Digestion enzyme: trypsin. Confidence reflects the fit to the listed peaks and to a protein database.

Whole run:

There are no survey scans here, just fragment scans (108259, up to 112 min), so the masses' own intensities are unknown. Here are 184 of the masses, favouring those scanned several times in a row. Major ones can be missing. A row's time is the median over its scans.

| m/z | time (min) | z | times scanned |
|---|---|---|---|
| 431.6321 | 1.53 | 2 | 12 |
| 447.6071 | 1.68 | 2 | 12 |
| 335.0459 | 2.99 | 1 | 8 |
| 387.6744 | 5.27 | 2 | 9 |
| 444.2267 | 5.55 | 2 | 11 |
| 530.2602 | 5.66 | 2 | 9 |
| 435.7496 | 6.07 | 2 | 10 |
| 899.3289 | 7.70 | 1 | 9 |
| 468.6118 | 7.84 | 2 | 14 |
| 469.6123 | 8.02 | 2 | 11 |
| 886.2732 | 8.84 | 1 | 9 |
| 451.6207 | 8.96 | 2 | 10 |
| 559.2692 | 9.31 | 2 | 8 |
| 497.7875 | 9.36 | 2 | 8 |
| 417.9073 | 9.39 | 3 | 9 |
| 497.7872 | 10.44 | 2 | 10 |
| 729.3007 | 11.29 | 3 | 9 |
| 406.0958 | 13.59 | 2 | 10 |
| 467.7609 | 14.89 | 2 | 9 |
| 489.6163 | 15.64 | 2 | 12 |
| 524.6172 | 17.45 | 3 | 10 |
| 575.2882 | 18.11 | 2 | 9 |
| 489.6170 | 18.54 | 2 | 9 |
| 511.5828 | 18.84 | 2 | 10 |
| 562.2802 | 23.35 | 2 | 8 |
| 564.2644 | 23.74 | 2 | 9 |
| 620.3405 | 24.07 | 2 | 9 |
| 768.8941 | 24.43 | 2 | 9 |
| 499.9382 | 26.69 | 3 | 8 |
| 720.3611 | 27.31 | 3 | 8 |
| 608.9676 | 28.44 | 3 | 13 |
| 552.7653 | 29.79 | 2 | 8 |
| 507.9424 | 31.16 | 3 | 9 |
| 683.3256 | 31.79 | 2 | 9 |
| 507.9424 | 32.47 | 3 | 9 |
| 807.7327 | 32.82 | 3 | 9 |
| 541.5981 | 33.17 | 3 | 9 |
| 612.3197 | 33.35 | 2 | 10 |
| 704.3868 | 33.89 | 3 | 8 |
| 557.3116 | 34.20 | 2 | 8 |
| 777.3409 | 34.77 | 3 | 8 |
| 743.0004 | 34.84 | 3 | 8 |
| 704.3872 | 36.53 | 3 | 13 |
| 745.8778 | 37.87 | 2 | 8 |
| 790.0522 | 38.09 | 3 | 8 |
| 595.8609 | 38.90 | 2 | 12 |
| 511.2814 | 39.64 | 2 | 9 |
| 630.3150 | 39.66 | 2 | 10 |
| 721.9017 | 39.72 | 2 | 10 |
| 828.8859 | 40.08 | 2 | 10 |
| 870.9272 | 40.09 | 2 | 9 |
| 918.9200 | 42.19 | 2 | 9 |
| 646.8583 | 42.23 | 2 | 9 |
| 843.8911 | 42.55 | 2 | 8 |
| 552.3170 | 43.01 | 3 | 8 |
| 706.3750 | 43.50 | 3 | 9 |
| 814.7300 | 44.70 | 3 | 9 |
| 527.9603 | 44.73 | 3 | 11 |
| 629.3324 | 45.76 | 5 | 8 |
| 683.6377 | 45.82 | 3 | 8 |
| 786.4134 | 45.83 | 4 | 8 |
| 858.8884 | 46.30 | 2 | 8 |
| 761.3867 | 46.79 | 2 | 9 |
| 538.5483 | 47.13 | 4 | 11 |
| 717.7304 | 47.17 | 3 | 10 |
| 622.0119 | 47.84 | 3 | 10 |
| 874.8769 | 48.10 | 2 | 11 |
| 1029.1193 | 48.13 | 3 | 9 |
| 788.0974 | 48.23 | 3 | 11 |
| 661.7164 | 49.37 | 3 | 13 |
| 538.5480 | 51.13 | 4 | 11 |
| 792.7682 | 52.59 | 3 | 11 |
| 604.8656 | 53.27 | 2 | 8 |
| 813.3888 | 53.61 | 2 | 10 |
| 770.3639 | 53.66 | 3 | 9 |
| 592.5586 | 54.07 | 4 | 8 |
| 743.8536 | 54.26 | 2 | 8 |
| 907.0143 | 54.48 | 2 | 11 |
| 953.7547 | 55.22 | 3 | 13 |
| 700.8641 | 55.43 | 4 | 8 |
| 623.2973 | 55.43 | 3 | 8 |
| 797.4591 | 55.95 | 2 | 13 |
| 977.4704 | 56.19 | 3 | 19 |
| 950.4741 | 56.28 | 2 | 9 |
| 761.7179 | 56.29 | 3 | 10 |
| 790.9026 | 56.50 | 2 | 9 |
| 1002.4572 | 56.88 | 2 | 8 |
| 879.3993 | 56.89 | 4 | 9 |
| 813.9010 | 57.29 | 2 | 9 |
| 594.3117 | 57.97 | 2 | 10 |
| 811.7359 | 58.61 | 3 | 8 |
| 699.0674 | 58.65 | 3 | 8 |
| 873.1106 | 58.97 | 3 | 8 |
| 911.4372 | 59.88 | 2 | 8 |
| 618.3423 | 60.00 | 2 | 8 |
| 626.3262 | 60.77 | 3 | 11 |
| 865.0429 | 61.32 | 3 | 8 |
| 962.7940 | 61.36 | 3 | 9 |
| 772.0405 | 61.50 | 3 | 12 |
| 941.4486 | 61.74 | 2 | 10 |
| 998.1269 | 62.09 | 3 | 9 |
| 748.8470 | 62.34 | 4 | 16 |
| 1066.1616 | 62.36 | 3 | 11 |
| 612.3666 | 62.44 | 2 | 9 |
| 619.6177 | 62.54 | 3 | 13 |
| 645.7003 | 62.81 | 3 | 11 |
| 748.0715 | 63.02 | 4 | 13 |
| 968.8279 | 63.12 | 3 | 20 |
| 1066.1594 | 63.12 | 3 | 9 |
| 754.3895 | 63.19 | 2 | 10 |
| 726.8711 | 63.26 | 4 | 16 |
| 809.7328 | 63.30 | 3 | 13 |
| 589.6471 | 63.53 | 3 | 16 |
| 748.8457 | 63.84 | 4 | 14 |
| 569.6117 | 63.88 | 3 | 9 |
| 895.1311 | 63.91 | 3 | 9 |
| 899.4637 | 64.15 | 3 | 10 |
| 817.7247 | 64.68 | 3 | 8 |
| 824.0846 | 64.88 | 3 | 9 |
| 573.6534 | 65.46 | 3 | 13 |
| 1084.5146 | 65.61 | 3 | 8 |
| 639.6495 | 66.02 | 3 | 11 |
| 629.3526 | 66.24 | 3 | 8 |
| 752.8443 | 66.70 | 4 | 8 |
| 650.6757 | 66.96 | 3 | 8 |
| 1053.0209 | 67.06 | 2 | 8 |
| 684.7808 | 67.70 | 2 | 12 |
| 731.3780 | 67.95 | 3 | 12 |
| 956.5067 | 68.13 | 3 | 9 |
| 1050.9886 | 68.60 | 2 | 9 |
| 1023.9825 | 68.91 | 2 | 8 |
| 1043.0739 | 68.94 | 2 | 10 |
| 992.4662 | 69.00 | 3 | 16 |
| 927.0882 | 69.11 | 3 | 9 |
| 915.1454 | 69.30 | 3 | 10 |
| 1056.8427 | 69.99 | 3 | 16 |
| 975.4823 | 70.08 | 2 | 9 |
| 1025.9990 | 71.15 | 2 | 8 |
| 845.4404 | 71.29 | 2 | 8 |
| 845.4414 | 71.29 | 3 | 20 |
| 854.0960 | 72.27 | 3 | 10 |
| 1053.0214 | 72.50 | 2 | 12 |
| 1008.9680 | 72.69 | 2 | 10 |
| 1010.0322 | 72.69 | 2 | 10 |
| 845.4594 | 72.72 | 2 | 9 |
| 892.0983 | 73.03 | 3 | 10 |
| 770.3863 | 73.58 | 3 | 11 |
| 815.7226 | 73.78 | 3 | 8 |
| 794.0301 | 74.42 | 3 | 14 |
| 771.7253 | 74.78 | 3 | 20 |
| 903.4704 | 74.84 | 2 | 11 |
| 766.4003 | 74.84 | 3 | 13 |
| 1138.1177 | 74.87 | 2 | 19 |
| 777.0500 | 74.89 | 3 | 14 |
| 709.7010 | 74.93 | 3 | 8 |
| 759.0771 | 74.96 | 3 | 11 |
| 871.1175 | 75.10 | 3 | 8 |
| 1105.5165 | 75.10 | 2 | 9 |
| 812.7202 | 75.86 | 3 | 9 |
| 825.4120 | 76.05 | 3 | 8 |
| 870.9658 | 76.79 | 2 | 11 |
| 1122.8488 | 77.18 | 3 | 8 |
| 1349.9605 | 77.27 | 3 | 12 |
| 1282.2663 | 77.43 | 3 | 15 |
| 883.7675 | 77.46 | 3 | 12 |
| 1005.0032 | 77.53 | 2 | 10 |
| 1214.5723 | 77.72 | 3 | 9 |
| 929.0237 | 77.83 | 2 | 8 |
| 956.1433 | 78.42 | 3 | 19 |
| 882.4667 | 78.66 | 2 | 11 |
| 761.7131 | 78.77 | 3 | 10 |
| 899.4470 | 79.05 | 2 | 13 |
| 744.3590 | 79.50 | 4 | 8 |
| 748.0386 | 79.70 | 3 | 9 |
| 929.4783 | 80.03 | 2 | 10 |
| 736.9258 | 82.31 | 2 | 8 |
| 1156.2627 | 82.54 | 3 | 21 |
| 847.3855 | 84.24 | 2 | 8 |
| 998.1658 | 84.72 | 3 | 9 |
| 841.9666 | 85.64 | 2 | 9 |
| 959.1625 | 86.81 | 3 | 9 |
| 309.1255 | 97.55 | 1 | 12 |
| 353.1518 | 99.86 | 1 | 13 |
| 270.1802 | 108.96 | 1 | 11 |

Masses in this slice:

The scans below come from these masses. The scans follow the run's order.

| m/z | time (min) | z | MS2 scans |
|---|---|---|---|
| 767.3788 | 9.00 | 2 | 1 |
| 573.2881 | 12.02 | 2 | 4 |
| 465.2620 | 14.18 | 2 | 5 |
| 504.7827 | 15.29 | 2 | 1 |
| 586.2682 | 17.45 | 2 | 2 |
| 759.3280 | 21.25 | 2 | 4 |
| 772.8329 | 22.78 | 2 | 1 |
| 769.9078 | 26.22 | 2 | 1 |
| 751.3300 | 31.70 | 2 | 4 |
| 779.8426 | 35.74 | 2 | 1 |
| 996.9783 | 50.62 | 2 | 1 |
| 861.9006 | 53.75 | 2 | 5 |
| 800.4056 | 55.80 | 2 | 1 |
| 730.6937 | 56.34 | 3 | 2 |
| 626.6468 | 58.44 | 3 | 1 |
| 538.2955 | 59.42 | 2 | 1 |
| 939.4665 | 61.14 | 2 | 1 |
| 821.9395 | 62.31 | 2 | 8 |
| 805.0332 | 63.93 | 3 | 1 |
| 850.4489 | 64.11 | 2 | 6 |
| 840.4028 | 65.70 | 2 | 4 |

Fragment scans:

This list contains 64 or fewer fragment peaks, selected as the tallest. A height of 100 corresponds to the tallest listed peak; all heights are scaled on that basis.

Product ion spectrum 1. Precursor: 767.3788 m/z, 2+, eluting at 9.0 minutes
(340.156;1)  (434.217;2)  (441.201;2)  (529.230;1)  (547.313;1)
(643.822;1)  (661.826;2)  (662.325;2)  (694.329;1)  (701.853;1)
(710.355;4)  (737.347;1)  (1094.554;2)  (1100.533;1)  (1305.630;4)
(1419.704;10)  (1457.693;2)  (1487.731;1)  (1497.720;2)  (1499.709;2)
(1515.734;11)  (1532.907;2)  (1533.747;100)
Suggested sequence: NPQTGETMKIEASK (confident, 99%)
Marked peaks: b3 340.156 | y4 434.217 | b4 441.201 | y5 547.313 | y12^2+ 661.826 | y12^2+ isotope 662.325 | b13^2+ 694.329 | y13-17^2+ 701.853 | y13^2+ 710.355 | b10 1100.533 | y12-17 1305.630 | y13 1419.704 | prec 1533.747

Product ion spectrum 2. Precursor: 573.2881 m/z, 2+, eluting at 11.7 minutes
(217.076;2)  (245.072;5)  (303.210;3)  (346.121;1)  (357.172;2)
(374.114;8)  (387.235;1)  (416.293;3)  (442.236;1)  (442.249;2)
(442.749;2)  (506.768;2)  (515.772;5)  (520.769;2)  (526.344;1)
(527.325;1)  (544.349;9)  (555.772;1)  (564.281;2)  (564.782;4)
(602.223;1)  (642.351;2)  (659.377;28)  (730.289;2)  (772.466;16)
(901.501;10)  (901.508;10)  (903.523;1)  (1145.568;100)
Suggested sequence: DEEIDQLKR (possible, 50%); or DEELDQLKR (possible, 50%)
Marked peaks for the leading candidate: a2 217.076 | b2 245.072 | y2 303.210 | a3 346.121 | int(IDQ) 357.172 | b3 374.114 | y3 416.293 | y7-18^2+ 442.249 | y8-18^2+ 506.768 | y8^2+ 515.772 | y4-17 527.325 | y4 544.349 | prec-18^2+ 564.281 | prec-17^2+ 564.782 | b5 602.223 | y5-17 642.351 | y5 659.377 | b6 730.289 | y6 772.466 | y7 901.508 | prec 1145.568

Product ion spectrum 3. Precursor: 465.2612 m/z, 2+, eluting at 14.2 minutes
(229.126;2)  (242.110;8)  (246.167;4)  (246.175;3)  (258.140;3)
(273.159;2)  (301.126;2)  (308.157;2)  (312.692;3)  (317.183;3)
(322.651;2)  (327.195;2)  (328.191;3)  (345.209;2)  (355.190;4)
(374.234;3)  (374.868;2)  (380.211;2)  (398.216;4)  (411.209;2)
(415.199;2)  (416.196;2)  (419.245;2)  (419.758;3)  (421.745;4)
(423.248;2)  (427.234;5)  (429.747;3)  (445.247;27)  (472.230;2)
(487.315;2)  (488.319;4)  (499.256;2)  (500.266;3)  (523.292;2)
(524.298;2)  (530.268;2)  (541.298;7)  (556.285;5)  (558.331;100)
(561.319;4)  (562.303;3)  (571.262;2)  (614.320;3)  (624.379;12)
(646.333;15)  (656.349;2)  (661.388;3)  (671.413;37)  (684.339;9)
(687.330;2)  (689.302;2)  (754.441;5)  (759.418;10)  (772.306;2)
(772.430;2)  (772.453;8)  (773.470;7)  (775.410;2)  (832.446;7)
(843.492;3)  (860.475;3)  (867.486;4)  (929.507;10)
Suggested sequence: unidentified

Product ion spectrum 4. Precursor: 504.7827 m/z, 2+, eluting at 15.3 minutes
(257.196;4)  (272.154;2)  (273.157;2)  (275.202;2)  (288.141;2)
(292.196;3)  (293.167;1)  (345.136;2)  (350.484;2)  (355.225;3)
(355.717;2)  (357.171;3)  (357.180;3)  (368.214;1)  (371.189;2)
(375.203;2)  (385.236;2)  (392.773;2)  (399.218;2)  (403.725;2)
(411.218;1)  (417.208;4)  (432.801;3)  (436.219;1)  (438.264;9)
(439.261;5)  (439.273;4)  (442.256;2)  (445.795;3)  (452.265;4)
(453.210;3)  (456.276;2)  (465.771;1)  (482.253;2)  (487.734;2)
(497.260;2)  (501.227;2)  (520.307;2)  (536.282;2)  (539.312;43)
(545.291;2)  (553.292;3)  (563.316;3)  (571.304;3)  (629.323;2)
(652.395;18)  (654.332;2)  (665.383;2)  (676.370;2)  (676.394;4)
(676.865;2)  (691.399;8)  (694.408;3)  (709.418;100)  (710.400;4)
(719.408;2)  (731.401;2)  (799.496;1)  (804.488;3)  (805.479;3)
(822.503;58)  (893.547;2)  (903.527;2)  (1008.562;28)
Suggested sequence: DALGLTYKK (confident, 99%)
Marked peaks: y2-18 257.196 | a3 272.154 | y2 275.202 | b4 357.180 | y3 438.264 | y4 539.312 | b6-18 553.292 | b6 571.304 | y5 652.395 | y6-18 691.399 | y6 709.418 | y7-18 804.488 | y7-17 805.479 | y7 822.503 | y8 893.547 | prec 1008.562

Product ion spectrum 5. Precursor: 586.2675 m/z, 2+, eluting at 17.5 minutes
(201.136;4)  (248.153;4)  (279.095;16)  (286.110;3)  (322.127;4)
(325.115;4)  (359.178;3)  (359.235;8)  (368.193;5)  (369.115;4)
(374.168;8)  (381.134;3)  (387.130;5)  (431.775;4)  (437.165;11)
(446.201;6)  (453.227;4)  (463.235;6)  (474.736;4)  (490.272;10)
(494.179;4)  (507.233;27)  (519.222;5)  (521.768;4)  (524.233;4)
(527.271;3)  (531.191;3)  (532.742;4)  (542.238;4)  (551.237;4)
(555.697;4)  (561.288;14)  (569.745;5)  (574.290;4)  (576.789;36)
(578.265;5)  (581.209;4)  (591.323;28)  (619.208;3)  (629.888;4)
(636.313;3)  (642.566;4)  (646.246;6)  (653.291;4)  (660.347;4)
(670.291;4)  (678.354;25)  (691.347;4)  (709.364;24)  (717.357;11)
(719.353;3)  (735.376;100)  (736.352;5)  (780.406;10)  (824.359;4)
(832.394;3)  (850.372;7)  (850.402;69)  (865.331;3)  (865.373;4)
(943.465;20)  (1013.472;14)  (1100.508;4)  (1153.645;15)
Suggested sequence: ASYDGSTMIAR (confident, 99%)
Marked peaks: int(YD) 279.095 | y3 359.235 | y7^2+ 368.193 | b4 437.165 | y4 490.272 | b5 494.179 | y9^2+ 507.233 | y10-17^2+ 542.238 | y5-17 574.290 | b6 581.209 | y5 591.323 | y6-18 660.347 | y6 678.354 | y7-18 717.357 | y7 735.376 | y8-18 832.394 | y8 850.402 | y9 1013.472 | y10 1100.508

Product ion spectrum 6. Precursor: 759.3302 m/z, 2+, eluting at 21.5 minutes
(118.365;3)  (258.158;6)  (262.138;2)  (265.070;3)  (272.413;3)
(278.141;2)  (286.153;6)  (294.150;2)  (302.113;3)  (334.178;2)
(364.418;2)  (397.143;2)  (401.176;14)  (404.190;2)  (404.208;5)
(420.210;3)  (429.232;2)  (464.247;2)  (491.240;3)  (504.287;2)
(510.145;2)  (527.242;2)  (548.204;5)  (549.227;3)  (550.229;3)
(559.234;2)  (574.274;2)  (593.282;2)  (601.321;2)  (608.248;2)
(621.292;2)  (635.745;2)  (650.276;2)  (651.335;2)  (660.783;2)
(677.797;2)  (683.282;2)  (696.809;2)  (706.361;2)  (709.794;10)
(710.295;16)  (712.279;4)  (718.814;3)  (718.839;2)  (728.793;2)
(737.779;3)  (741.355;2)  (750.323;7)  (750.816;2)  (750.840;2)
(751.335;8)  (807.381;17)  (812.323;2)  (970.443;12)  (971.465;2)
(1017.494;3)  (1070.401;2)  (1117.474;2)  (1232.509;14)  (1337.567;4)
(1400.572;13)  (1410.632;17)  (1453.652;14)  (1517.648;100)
Suggested sequence: VWDM(ox)YTNTSAADK (confident, 99%)
Marked peaks: a2 258.158 | y2 262.138 | b2 286.153 | b3 401.176 | y8^2+ 404.190 | y4 404.208 | y5 491.240 | y10-64^2+ 527.242 | y10-18^2+ 550.229 | y10^2+ 559.234 | y6-18 574.274 | y11-17^2+ 608.248 | y12-64^2+ 677.797 | y12^2+ 709.794 | y12^2+ isotope 710.295 | prec-18^2+ 750.323 | prec-17^2+ 750.816 | y8 807.381 | b6 812.323 | y9 970.443 | y10 1117.474 | y11 1232.509 | y12-18 1400.572 | prec 1517.648

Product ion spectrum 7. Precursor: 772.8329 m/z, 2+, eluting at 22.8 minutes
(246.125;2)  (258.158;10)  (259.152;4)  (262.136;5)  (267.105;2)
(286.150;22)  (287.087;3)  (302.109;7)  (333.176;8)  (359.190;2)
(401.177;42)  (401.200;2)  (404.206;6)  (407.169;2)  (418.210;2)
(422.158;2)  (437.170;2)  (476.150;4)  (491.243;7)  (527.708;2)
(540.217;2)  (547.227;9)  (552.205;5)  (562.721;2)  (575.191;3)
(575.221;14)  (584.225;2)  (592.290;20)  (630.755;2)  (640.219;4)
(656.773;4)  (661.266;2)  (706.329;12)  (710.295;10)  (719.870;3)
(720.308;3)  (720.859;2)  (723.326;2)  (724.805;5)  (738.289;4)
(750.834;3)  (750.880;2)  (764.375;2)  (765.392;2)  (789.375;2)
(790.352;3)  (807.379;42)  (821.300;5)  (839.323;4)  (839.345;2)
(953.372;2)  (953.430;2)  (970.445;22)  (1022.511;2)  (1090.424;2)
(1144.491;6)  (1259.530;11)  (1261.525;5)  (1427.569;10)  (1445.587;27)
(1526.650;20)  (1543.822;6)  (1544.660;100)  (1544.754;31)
Suggested sequence: unidentified

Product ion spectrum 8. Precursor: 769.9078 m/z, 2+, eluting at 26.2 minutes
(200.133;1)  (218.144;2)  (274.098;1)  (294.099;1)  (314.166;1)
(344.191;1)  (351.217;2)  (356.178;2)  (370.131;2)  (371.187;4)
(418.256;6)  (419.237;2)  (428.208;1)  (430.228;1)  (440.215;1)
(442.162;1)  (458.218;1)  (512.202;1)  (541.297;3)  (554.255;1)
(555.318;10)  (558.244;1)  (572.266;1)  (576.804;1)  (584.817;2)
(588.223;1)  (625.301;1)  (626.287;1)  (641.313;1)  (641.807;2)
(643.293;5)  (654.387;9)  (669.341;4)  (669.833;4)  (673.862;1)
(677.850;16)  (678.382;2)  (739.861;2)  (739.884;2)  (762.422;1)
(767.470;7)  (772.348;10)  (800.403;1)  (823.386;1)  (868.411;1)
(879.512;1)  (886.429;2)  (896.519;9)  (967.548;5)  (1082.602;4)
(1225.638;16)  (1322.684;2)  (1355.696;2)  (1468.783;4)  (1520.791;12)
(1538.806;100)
Suggested sequence: AIEGSNAEIVHSLAK (confident, 99%)
Marked peaks: y2 218.144 | int(EGS) 274.098 | b3 314.166 | b4 371.187 | y4 418.256 | int(NAEI) 428.208 | a5 430.228 | b5-18 440.215 | b5 458.218 | y10^2+ 541.297 | b6-18 554.255 | y5 555.318 | b6 572.266 | y11^2+ 584.817 | b7-18 625.301 | b7 643.293 | y6 654.387 | y13-17^2+ 669.341 | y13^2+ 677.850 | y7 767.470 | b8 772.348 | b9-17 868.411 | y8 896.519 | y9 967.548 | y12 1225.638 | prec 1538.806

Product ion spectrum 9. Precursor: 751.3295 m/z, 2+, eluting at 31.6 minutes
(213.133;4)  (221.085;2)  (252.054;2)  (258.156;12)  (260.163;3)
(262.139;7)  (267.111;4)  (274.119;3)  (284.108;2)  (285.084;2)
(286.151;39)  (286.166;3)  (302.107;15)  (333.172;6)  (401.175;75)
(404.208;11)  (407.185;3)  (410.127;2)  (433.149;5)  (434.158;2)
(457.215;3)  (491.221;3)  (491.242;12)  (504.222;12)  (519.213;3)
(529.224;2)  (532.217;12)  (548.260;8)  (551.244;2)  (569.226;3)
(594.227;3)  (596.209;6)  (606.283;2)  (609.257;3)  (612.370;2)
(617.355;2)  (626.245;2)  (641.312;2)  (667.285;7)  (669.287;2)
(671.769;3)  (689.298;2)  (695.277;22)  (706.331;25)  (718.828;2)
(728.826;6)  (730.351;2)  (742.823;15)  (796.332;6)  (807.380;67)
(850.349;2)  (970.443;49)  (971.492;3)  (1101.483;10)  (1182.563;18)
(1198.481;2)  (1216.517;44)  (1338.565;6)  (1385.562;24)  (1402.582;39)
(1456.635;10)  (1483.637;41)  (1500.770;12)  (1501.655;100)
Against scan 6, the neutral mass is about 16.00 Da lighter. Shared peaks include scan 6's b2, b3, y2, y4, y5, y8 and y9. Shifted by that mass, divided by the ion's charge: scan 6's b6 to 796.332, y10 to 1101.483, y10^2+ to 551.244, y11 to 1216.517.
Suggested sequence: VWDMYTNTSAADK (confident, 99%)
Marked peaks: a2 258.156 | y2 262.139 | b2 286.151 | y3 333.172 | b3 401.175 | y4 404.208 | int(WDM) 433.149 | y5 491.242 | a4 504.222 | b4 532.217 | y10^2+ 551.244 | int(WDMY) 596.209 | a5 667.285 | y7-17 689.298 | b5 695.277 | y7 706.331 | prec-17^2+ 742.823 | b6 796.332 | y8 807.380 | y9 970.443 | y10 1101.483 | y11-18 1198.481 | y11 1216.517 | y12-17 1385.562 | y12 1402.582 | prec 1501.655

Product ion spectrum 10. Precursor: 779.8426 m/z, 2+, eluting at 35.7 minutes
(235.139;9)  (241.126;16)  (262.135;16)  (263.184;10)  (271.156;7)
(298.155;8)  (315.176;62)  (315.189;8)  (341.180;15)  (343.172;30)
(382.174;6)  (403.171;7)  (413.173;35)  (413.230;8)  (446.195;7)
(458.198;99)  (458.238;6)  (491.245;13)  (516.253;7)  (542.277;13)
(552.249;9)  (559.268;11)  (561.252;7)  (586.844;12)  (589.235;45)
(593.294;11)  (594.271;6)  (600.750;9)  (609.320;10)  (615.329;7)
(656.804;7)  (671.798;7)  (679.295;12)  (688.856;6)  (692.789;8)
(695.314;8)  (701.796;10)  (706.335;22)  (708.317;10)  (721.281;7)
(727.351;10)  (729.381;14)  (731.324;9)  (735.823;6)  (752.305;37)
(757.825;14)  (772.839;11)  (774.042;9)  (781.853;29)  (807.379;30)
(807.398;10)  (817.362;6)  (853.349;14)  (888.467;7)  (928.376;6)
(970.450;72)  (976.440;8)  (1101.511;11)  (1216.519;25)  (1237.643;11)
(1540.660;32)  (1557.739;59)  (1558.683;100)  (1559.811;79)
Compared with scan 9, the neutral mass is about 57.03 Da heavier. Recurring here: that scan's y2, y5, y7, y8, y9 and y11. Moved by the same mass: that scan's b2 to 343.172, b3 to 458.198, b4 to 589.235, b5 to 752.305, b6 to 853.349.
Suggested sequence: (cam)-VWDMYTNTSAADK (probable, 90%)
Marked peaks: y2 262.135 | a2 315.176 | b2 343.172 | b3 458.198 | y5 491.245 | b4 589.235 | y12-18^2+ 692.789 | y12^2+ 701.796 | y7 706.335 | b5 752.305 | y8 807.379 | b6 853.349 | y9 970.450 | y11 1216.519 | prec 1558.683

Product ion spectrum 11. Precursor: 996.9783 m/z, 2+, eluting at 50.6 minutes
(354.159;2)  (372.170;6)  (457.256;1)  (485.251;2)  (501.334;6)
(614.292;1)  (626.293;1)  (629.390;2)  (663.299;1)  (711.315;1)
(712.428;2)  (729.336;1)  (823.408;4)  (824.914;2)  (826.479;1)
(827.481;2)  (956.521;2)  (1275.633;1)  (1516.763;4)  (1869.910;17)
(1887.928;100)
Suggested sequence: unassigned

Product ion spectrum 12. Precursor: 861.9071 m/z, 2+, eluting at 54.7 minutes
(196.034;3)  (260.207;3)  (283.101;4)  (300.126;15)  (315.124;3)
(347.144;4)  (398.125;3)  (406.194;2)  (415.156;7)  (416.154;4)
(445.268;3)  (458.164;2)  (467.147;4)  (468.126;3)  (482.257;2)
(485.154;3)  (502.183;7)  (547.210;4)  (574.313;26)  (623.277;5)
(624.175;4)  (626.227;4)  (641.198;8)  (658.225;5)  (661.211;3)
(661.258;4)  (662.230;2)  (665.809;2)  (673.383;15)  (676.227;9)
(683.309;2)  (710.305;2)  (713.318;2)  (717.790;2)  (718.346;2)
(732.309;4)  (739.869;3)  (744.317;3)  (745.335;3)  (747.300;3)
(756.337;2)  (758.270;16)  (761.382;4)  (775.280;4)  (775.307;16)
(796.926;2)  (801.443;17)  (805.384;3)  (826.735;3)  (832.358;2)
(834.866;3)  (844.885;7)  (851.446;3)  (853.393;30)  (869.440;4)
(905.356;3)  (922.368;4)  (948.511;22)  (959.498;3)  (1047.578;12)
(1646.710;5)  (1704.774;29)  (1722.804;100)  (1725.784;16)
Suggested sequence: no confident match

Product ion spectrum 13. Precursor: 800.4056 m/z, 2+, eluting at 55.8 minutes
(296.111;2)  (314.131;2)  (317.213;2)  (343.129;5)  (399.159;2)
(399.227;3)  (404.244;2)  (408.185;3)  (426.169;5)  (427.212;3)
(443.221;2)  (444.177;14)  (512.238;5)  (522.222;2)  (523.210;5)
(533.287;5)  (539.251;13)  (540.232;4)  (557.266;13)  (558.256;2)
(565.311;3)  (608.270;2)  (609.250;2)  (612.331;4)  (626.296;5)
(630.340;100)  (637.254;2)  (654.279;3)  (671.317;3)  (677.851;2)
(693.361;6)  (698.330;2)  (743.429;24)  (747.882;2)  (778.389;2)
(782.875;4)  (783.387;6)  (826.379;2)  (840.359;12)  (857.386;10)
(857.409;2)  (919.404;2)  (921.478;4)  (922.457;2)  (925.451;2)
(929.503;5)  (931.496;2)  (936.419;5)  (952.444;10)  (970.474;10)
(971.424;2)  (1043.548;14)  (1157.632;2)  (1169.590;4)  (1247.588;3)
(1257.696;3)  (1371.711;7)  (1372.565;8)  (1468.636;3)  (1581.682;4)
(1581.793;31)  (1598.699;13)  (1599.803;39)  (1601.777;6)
Suggested sequence: NNNTINWIPESIGK (confident, 99%)
Marked peaks: int(PES) 314.131 | y3 317.213 | b3 343.129 | y4 404.244 | b4-18 426.169 | int(NNTI) 443.221 | b4 444.177 | y5 533.287 | b5-18 539.251 | b5-17 540.232 | b5 557.266 | y6-18 612.331 | y6 630.340 | b6-17 654.279 | b6 671.317 | y12-17^2+ 677.851 | y7 743.429 | b7-17 840.359 | b7 857.386 | y8 929.503 | b8-18 952.444 | b8 970.474 | y9 1043.548 | y11 1257.696 | y12 1371.711 | prec 1599.803

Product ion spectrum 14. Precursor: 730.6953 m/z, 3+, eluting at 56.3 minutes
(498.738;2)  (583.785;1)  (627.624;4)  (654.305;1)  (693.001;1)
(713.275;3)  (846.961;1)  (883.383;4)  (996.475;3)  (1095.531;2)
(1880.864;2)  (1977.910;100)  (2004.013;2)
Suggested sequence: IVPPEEMEVAVFSDDKQTR (probable, 90%)
Marked peaks: y8^2+ 498.738 | y10^2+ 583.785 | y16^3+ 627.624 | y18^3+ 693.001 | int(PPEEME) 713.275 | y8 996.475 | b10 1095.531 | y16 1880.864 | y17 1977.910

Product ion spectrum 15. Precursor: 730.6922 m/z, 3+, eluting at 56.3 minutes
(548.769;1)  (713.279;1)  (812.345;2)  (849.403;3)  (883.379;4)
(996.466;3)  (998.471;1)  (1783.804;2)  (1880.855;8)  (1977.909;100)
The same precursor as scan 14 and at about the same time. The peaks in common include scan 14's y8, y16 and y17.
Suggested sequence: IVPPEEMEVAVFSDDKQTR (probable, 90%)
Marked peaks: int(PPEEME) 713.279 | y7 849.403 | y8 996.466 | y15 1783.804 | y16 1880.855 | y17 1977.909

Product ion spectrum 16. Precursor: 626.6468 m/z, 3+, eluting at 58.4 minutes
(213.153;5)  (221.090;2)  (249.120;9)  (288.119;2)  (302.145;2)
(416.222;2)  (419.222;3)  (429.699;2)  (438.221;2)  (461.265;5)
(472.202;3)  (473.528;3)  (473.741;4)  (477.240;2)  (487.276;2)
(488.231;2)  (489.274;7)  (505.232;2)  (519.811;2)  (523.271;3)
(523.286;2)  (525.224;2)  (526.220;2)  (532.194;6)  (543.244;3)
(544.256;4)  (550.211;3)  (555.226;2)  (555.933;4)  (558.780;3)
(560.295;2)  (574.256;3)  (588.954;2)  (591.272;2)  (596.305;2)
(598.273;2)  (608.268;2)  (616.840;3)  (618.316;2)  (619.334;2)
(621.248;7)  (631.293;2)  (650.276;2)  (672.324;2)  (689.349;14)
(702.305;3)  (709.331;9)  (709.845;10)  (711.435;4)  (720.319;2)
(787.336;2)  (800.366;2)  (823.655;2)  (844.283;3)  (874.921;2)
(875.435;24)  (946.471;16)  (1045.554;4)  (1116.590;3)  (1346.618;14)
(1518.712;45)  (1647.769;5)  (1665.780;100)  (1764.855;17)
Suggested sequence: IVFSAEDAVEWAARGEK (probable, 90%)
Marked peaks: int(SAE) 288.119 | y8^2+ 473.741 | y4 489.274 | y9^2+ 523.271 | y15^3+ 555.933 | y16^3+ 588.954 | y12-17^2+ 672.324 | y8 946.471 | y9 1045.554 | y10 1116.590 | y14 1518.712 | y15-18 1647.769 | y15 1665.780 | y16 1764.855

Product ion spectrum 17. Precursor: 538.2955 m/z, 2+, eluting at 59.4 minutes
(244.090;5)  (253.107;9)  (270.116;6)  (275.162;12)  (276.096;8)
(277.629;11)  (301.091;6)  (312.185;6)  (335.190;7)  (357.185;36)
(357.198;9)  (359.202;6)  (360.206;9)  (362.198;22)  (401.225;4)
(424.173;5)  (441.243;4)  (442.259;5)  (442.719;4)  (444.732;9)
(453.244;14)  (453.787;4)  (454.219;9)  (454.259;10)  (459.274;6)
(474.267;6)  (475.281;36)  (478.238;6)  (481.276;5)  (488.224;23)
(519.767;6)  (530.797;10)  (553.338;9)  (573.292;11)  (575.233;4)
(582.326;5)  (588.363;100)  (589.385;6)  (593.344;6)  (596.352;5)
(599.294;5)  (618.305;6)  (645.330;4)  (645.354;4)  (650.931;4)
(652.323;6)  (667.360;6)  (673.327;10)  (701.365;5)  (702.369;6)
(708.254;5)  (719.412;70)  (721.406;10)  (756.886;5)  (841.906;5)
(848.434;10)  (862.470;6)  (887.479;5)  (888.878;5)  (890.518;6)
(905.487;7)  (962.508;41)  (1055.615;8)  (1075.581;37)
Suggested sequence: IGWMILSGAK (confident, 99%)
Marked peaks: b3 357.198 | y7^2+ 360.206 | y4 362.198 | y8-17^2+ 444.732 | y8^2+ 453.244 | y5 475.281 | b4 488.224 | y6 588.363 | y7-17 702.369 | y7 719.412 | y8-18 887.479 | y8 905.487 | y9 962.508 | prec 1075.581

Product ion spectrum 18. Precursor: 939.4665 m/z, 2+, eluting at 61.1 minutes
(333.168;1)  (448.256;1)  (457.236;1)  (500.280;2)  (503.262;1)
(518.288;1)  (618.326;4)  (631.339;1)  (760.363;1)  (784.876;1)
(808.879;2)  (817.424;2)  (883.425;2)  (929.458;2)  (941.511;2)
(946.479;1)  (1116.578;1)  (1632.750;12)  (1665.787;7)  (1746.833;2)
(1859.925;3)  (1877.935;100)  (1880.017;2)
Same neutral mass as scan 16, in a different charge state, but 3 min later. Shared peaks include that scan's y8, y10 and y15.
Suggested sequence: IVFSAEDAVEWAARGEK (probable, 90%)
Marked peaks: b5-18 500.280 | b5 518.288 | y7 817.424 | y8-17 929.458 | y8 946.479 | y10 1116.578 | y15 1665.787 | y16-18 1746.833 | prec 1877.935

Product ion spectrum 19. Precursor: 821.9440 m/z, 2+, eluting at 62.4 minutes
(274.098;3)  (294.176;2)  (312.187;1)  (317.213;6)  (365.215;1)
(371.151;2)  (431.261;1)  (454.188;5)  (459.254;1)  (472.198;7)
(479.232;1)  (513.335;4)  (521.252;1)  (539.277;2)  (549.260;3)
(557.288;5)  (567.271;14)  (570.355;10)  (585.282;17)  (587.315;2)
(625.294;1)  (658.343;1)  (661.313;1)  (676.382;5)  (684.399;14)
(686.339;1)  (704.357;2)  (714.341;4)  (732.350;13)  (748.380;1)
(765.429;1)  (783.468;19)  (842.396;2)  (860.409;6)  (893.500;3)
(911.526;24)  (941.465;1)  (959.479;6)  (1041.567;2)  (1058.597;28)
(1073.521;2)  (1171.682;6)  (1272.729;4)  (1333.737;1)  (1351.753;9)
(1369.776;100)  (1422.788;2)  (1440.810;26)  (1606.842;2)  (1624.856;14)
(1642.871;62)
Suggested sequence: SDAPTLFQVNGPVGLK (confident, 99%)
Marked peaks: b3 274.098 | int(PTL) 312.187 | y3 317.213 | b4 371.151 | b5-18 454.188 | int(PTLF) 459.254 | b5 472.198 | y5 513.335 | a6 557.288 | b6-18 567.271 | y6 570.355 | b6 585.282 | int(PTLFQ) 587.315 | y13-18^2+ 676.382 | y7 684.399 | a7 704.357 | b7-18 714.341 | b7 732.350 | y8 783.468 | b8-18 842.396 | b8 860.409 | y9 911.526 | b9-18 941.465 | b9 959.479 | y10-17 1041.567 | y10 1058.597 | b10 1073.521 | y11 1171.682 | y12 1272.729 | y13-18 1351.753 | y13 1369.776 | y14-18 1422.788 | y14 1440.810 | prec 1642.871

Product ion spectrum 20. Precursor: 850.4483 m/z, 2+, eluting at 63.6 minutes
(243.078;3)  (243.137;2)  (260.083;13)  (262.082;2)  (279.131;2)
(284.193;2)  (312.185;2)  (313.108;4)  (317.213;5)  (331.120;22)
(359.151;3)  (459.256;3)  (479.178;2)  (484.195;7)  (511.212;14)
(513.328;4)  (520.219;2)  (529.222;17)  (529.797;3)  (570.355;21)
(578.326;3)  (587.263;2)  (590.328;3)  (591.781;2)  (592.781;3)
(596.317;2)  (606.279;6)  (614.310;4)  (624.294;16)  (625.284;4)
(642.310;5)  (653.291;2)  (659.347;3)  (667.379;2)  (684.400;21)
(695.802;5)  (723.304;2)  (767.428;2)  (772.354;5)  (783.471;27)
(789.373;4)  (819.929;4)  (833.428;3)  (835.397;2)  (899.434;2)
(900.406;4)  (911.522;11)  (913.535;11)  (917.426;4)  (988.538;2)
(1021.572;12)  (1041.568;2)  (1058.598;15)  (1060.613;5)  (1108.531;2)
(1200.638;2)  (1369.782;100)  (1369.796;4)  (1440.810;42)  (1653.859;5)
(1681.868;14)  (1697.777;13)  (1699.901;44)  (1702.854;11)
Compared with scan 19, the neutral mass is about 57.01 Da heavier. Recurring here: scan 19's y5, y6, y7, y8, y9, y10, y13 and y14. Shifted by that mass: scan 19's b7 to 789.373, b8 to 917.426.
Suggested sequence: (cam)-SDAPTLFQVNGPVGLK (likely, 70%)
Marked peaks: b2 260.083 | b3-18 313.108 | y3 317.213 | b3 331.120 | int(PTLF) 459.256 | b5-18 511.212 | y5 513.328 | b5 529.222 | y10^2+ 529.797 | y6 570.355 | a6 614.310 | b6-18 624.294 | b6 642.310 | y7-17 667.379 | y7 684.400 | y8 783.471 | b7 789.373 | b8-18 899.434 | b8-17 900.406 | y9 911.522 | b8 917.426 | y10-17 1041.568 | y10 1058.598 | y13 1369.782 | y14 1440.810

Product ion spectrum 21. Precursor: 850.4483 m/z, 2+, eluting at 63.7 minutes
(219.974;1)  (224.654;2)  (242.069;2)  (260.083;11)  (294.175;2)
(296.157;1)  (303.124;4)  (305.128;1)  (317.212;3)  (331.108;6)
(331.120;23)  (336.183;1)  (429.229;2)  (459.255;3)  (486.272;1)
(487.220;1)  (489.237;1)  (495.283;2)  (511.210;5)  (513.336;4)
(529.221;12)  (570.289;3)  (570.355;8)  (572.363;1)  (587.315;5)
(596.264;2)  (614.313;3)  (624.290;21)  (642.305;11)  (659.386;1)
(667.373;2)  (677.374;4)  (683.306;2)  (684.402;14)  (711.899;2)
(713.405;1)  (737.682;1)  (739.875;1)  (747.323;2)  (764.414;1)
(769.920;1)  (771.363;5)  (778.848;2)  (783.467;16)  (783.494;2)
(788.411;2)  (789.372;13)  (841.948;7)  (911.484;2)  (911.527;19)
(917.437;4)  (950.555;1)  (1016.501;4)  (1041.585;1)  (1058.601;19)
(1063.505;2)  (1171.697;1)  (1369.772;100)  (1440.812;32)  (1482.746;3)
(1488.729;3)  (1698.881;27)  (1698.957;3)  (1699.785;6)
Against scan 19, this peptide measures about 57.01 Da heavier. Shared peaks include scan 19's y5, y6, y7, y8, y9, y10, y13 and y14. Moved by the same mass: that scan's b6 to 642.305, b7 to 789.372, b8 to 917.437, b9 to 1016.501.
Suggested sequence: (cam)-SDAPTLFQVNGPVGLK (likely, 75%)
Marked peaks: b2 260.083 | a3 303.124 | y3 317.212 | b3 331.120 | int(PTLF) 459.255 | b5-18 511.210 | y5 513.336 | b5 529.221 | y6 570.355 | int(PTLFQ) 587.315 | a6 614.313 | b6-18 624.290 | b6 642.305 | y7-17 667.373 | y7 684.402 | y14-18^2+ 711.899 | y15-17^2+ 769.920 | b7-18 771.363 | y8 783.467 | b7 789.372 | prec-17^2+ 841.948 | y9 911.527 | b8 917.437 | b9 1016.501 | y10 1058.601 | y13 1369.772 | y14 1440.812

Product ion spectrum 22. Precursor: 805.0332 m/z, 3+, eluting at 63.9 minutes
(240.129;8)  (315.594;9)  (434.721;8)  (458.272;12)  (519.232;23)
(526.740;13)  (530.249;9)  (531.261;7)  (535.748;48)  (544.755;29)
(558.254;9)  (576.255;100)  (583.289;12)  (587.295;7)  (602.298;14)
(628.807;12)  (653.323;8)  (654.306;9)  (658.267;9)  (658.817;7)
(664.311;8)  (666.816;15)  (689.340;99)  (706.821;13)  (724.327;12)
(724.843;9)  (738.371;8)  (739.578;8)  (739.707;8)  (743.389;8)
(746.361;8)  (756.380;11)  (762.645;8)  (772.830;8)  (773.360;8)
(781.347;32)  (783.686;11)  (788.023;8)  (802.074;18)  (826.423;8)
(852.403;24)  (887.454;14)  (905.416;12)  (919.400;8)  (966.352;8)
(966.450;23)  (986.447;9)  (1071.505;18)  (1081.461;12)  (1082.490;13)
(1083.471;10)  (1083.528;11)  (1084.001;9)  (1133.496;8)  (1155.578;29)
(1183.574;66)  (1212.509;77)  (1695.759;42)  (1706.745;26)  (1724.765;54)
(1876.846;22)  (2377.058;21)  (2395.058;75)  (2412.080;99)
Suggested sequence: ELKEDGTIDSIMDNYIGEDAGK (probable, 90%)
Marked peaks: b8-18^2+ 434.721 | y5 519.232 | b10-18^2+ 535.748 | b10^2+ 544.755 | y6-18 558.254 | y6 576.255 | b6-18 654.306 | b12^2+ 666.816 | y7 689.340 | y13^2+ 706.821 | b13^2+ 724.327 | b14-17^2+ 772.830 | b7 773.360 | b14^2+ 781.347 | y8 852.403 | y9 966.450 | y10 1081.461 | b11-18 1183.574 | y11 1212.509 | b15-18 1706.745 | b15 1724.765 | b17-18 1876.846

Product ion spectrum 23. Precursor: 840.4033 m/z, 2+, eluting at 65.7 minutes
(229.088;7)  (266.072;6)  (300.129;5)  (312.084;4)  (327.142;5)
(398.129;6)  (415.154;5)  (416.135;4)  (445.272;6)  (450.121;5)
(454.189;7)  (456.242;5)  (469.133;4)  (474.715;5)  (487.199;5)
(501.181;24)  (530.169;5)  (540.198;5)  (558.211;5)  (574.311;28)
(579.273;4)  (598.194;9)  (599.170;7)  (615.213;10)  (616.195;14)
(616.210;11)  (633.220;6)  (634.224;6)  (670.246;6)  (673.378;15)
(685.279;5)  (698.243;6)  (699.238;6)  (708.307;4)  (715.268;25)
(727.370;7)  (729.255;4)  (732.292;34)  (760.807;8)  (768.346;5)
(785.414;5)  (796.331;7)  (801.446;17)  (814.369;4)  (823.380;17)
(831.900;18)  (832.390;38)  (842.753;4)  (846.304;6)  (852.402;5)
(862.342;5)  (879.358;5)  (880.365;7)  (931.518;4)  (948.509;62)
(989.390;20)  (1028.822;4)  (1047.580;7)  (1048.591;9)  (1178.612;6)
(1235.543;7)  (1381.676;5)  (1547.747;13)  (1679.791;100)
Suggested sequence: NNADSMVFQVENALK (confident, 99%)
Marked peaks: b2 229.088 | b3 300.129 | b4-17 398.129 | b4 415.154 | y4 445.272 | y5 574.311 | b6-18 615.213 | b6-17 616.210 | b6 633.220 | y6 673.378 | b7-17 715.268 | b7 732.292 | y7 801.446 | prec-17^2+ 831.900 | b8-17 862.342 | b8 879.358 | y8 948.509 | b9-18 989.390 | y9 1047.580 | y10 1178.612 | b11 1235.543 | y14-18 1547.747 | prec 1679.791

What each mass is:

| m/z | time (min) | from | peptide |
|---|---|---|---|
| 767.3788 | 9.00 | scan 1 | NPQTGETMKIEASK |
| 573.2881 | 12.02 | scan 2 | DEEIDQLKR (I or L uncertain) |
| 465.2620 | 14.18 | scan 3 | unknown |
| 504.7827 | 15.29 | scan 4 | DALGLTYKK |
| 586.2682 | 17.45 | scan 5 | ASYDGSTMIAR |
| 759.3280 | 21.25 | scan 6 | VWDM(ox)YTNTSAADK |
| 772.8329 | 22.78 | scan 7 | unknown |
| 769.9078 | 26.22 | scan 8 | AIEGSNAEIVHSLAK |
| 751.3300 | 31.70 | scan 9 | VWDMYTNTSAADK |
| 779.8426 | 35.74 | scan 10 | (cam)-VWDMYTNTSAADK |
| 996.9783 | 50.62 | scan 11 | unknown |
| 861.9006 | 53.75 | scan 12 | unknown |
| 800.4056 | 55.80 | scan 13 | NNNTINWIPESIGK |
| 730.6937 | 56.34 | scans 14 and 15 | IVPPEEMEVAVFSDDKQTR |
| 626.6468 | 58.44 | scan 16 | IVFSAEDAVEWAARGEK |
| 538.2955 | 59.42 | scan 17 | IGWMILSGAK |
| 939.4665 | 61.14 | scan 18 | IVFSAEDAVEWAARGEK |
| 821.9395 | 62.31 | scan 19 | SDAPTLFQVNGPVGLK |
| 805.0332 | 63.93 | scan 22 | ELKEDGTIDSIMDNYIGEDAGK |
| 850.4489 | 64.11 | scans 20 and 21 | (cam)-SDAPTLFQVNGPVGLK (uncertain) |
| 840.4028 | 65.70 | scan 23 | NNADSMVFQVENALK |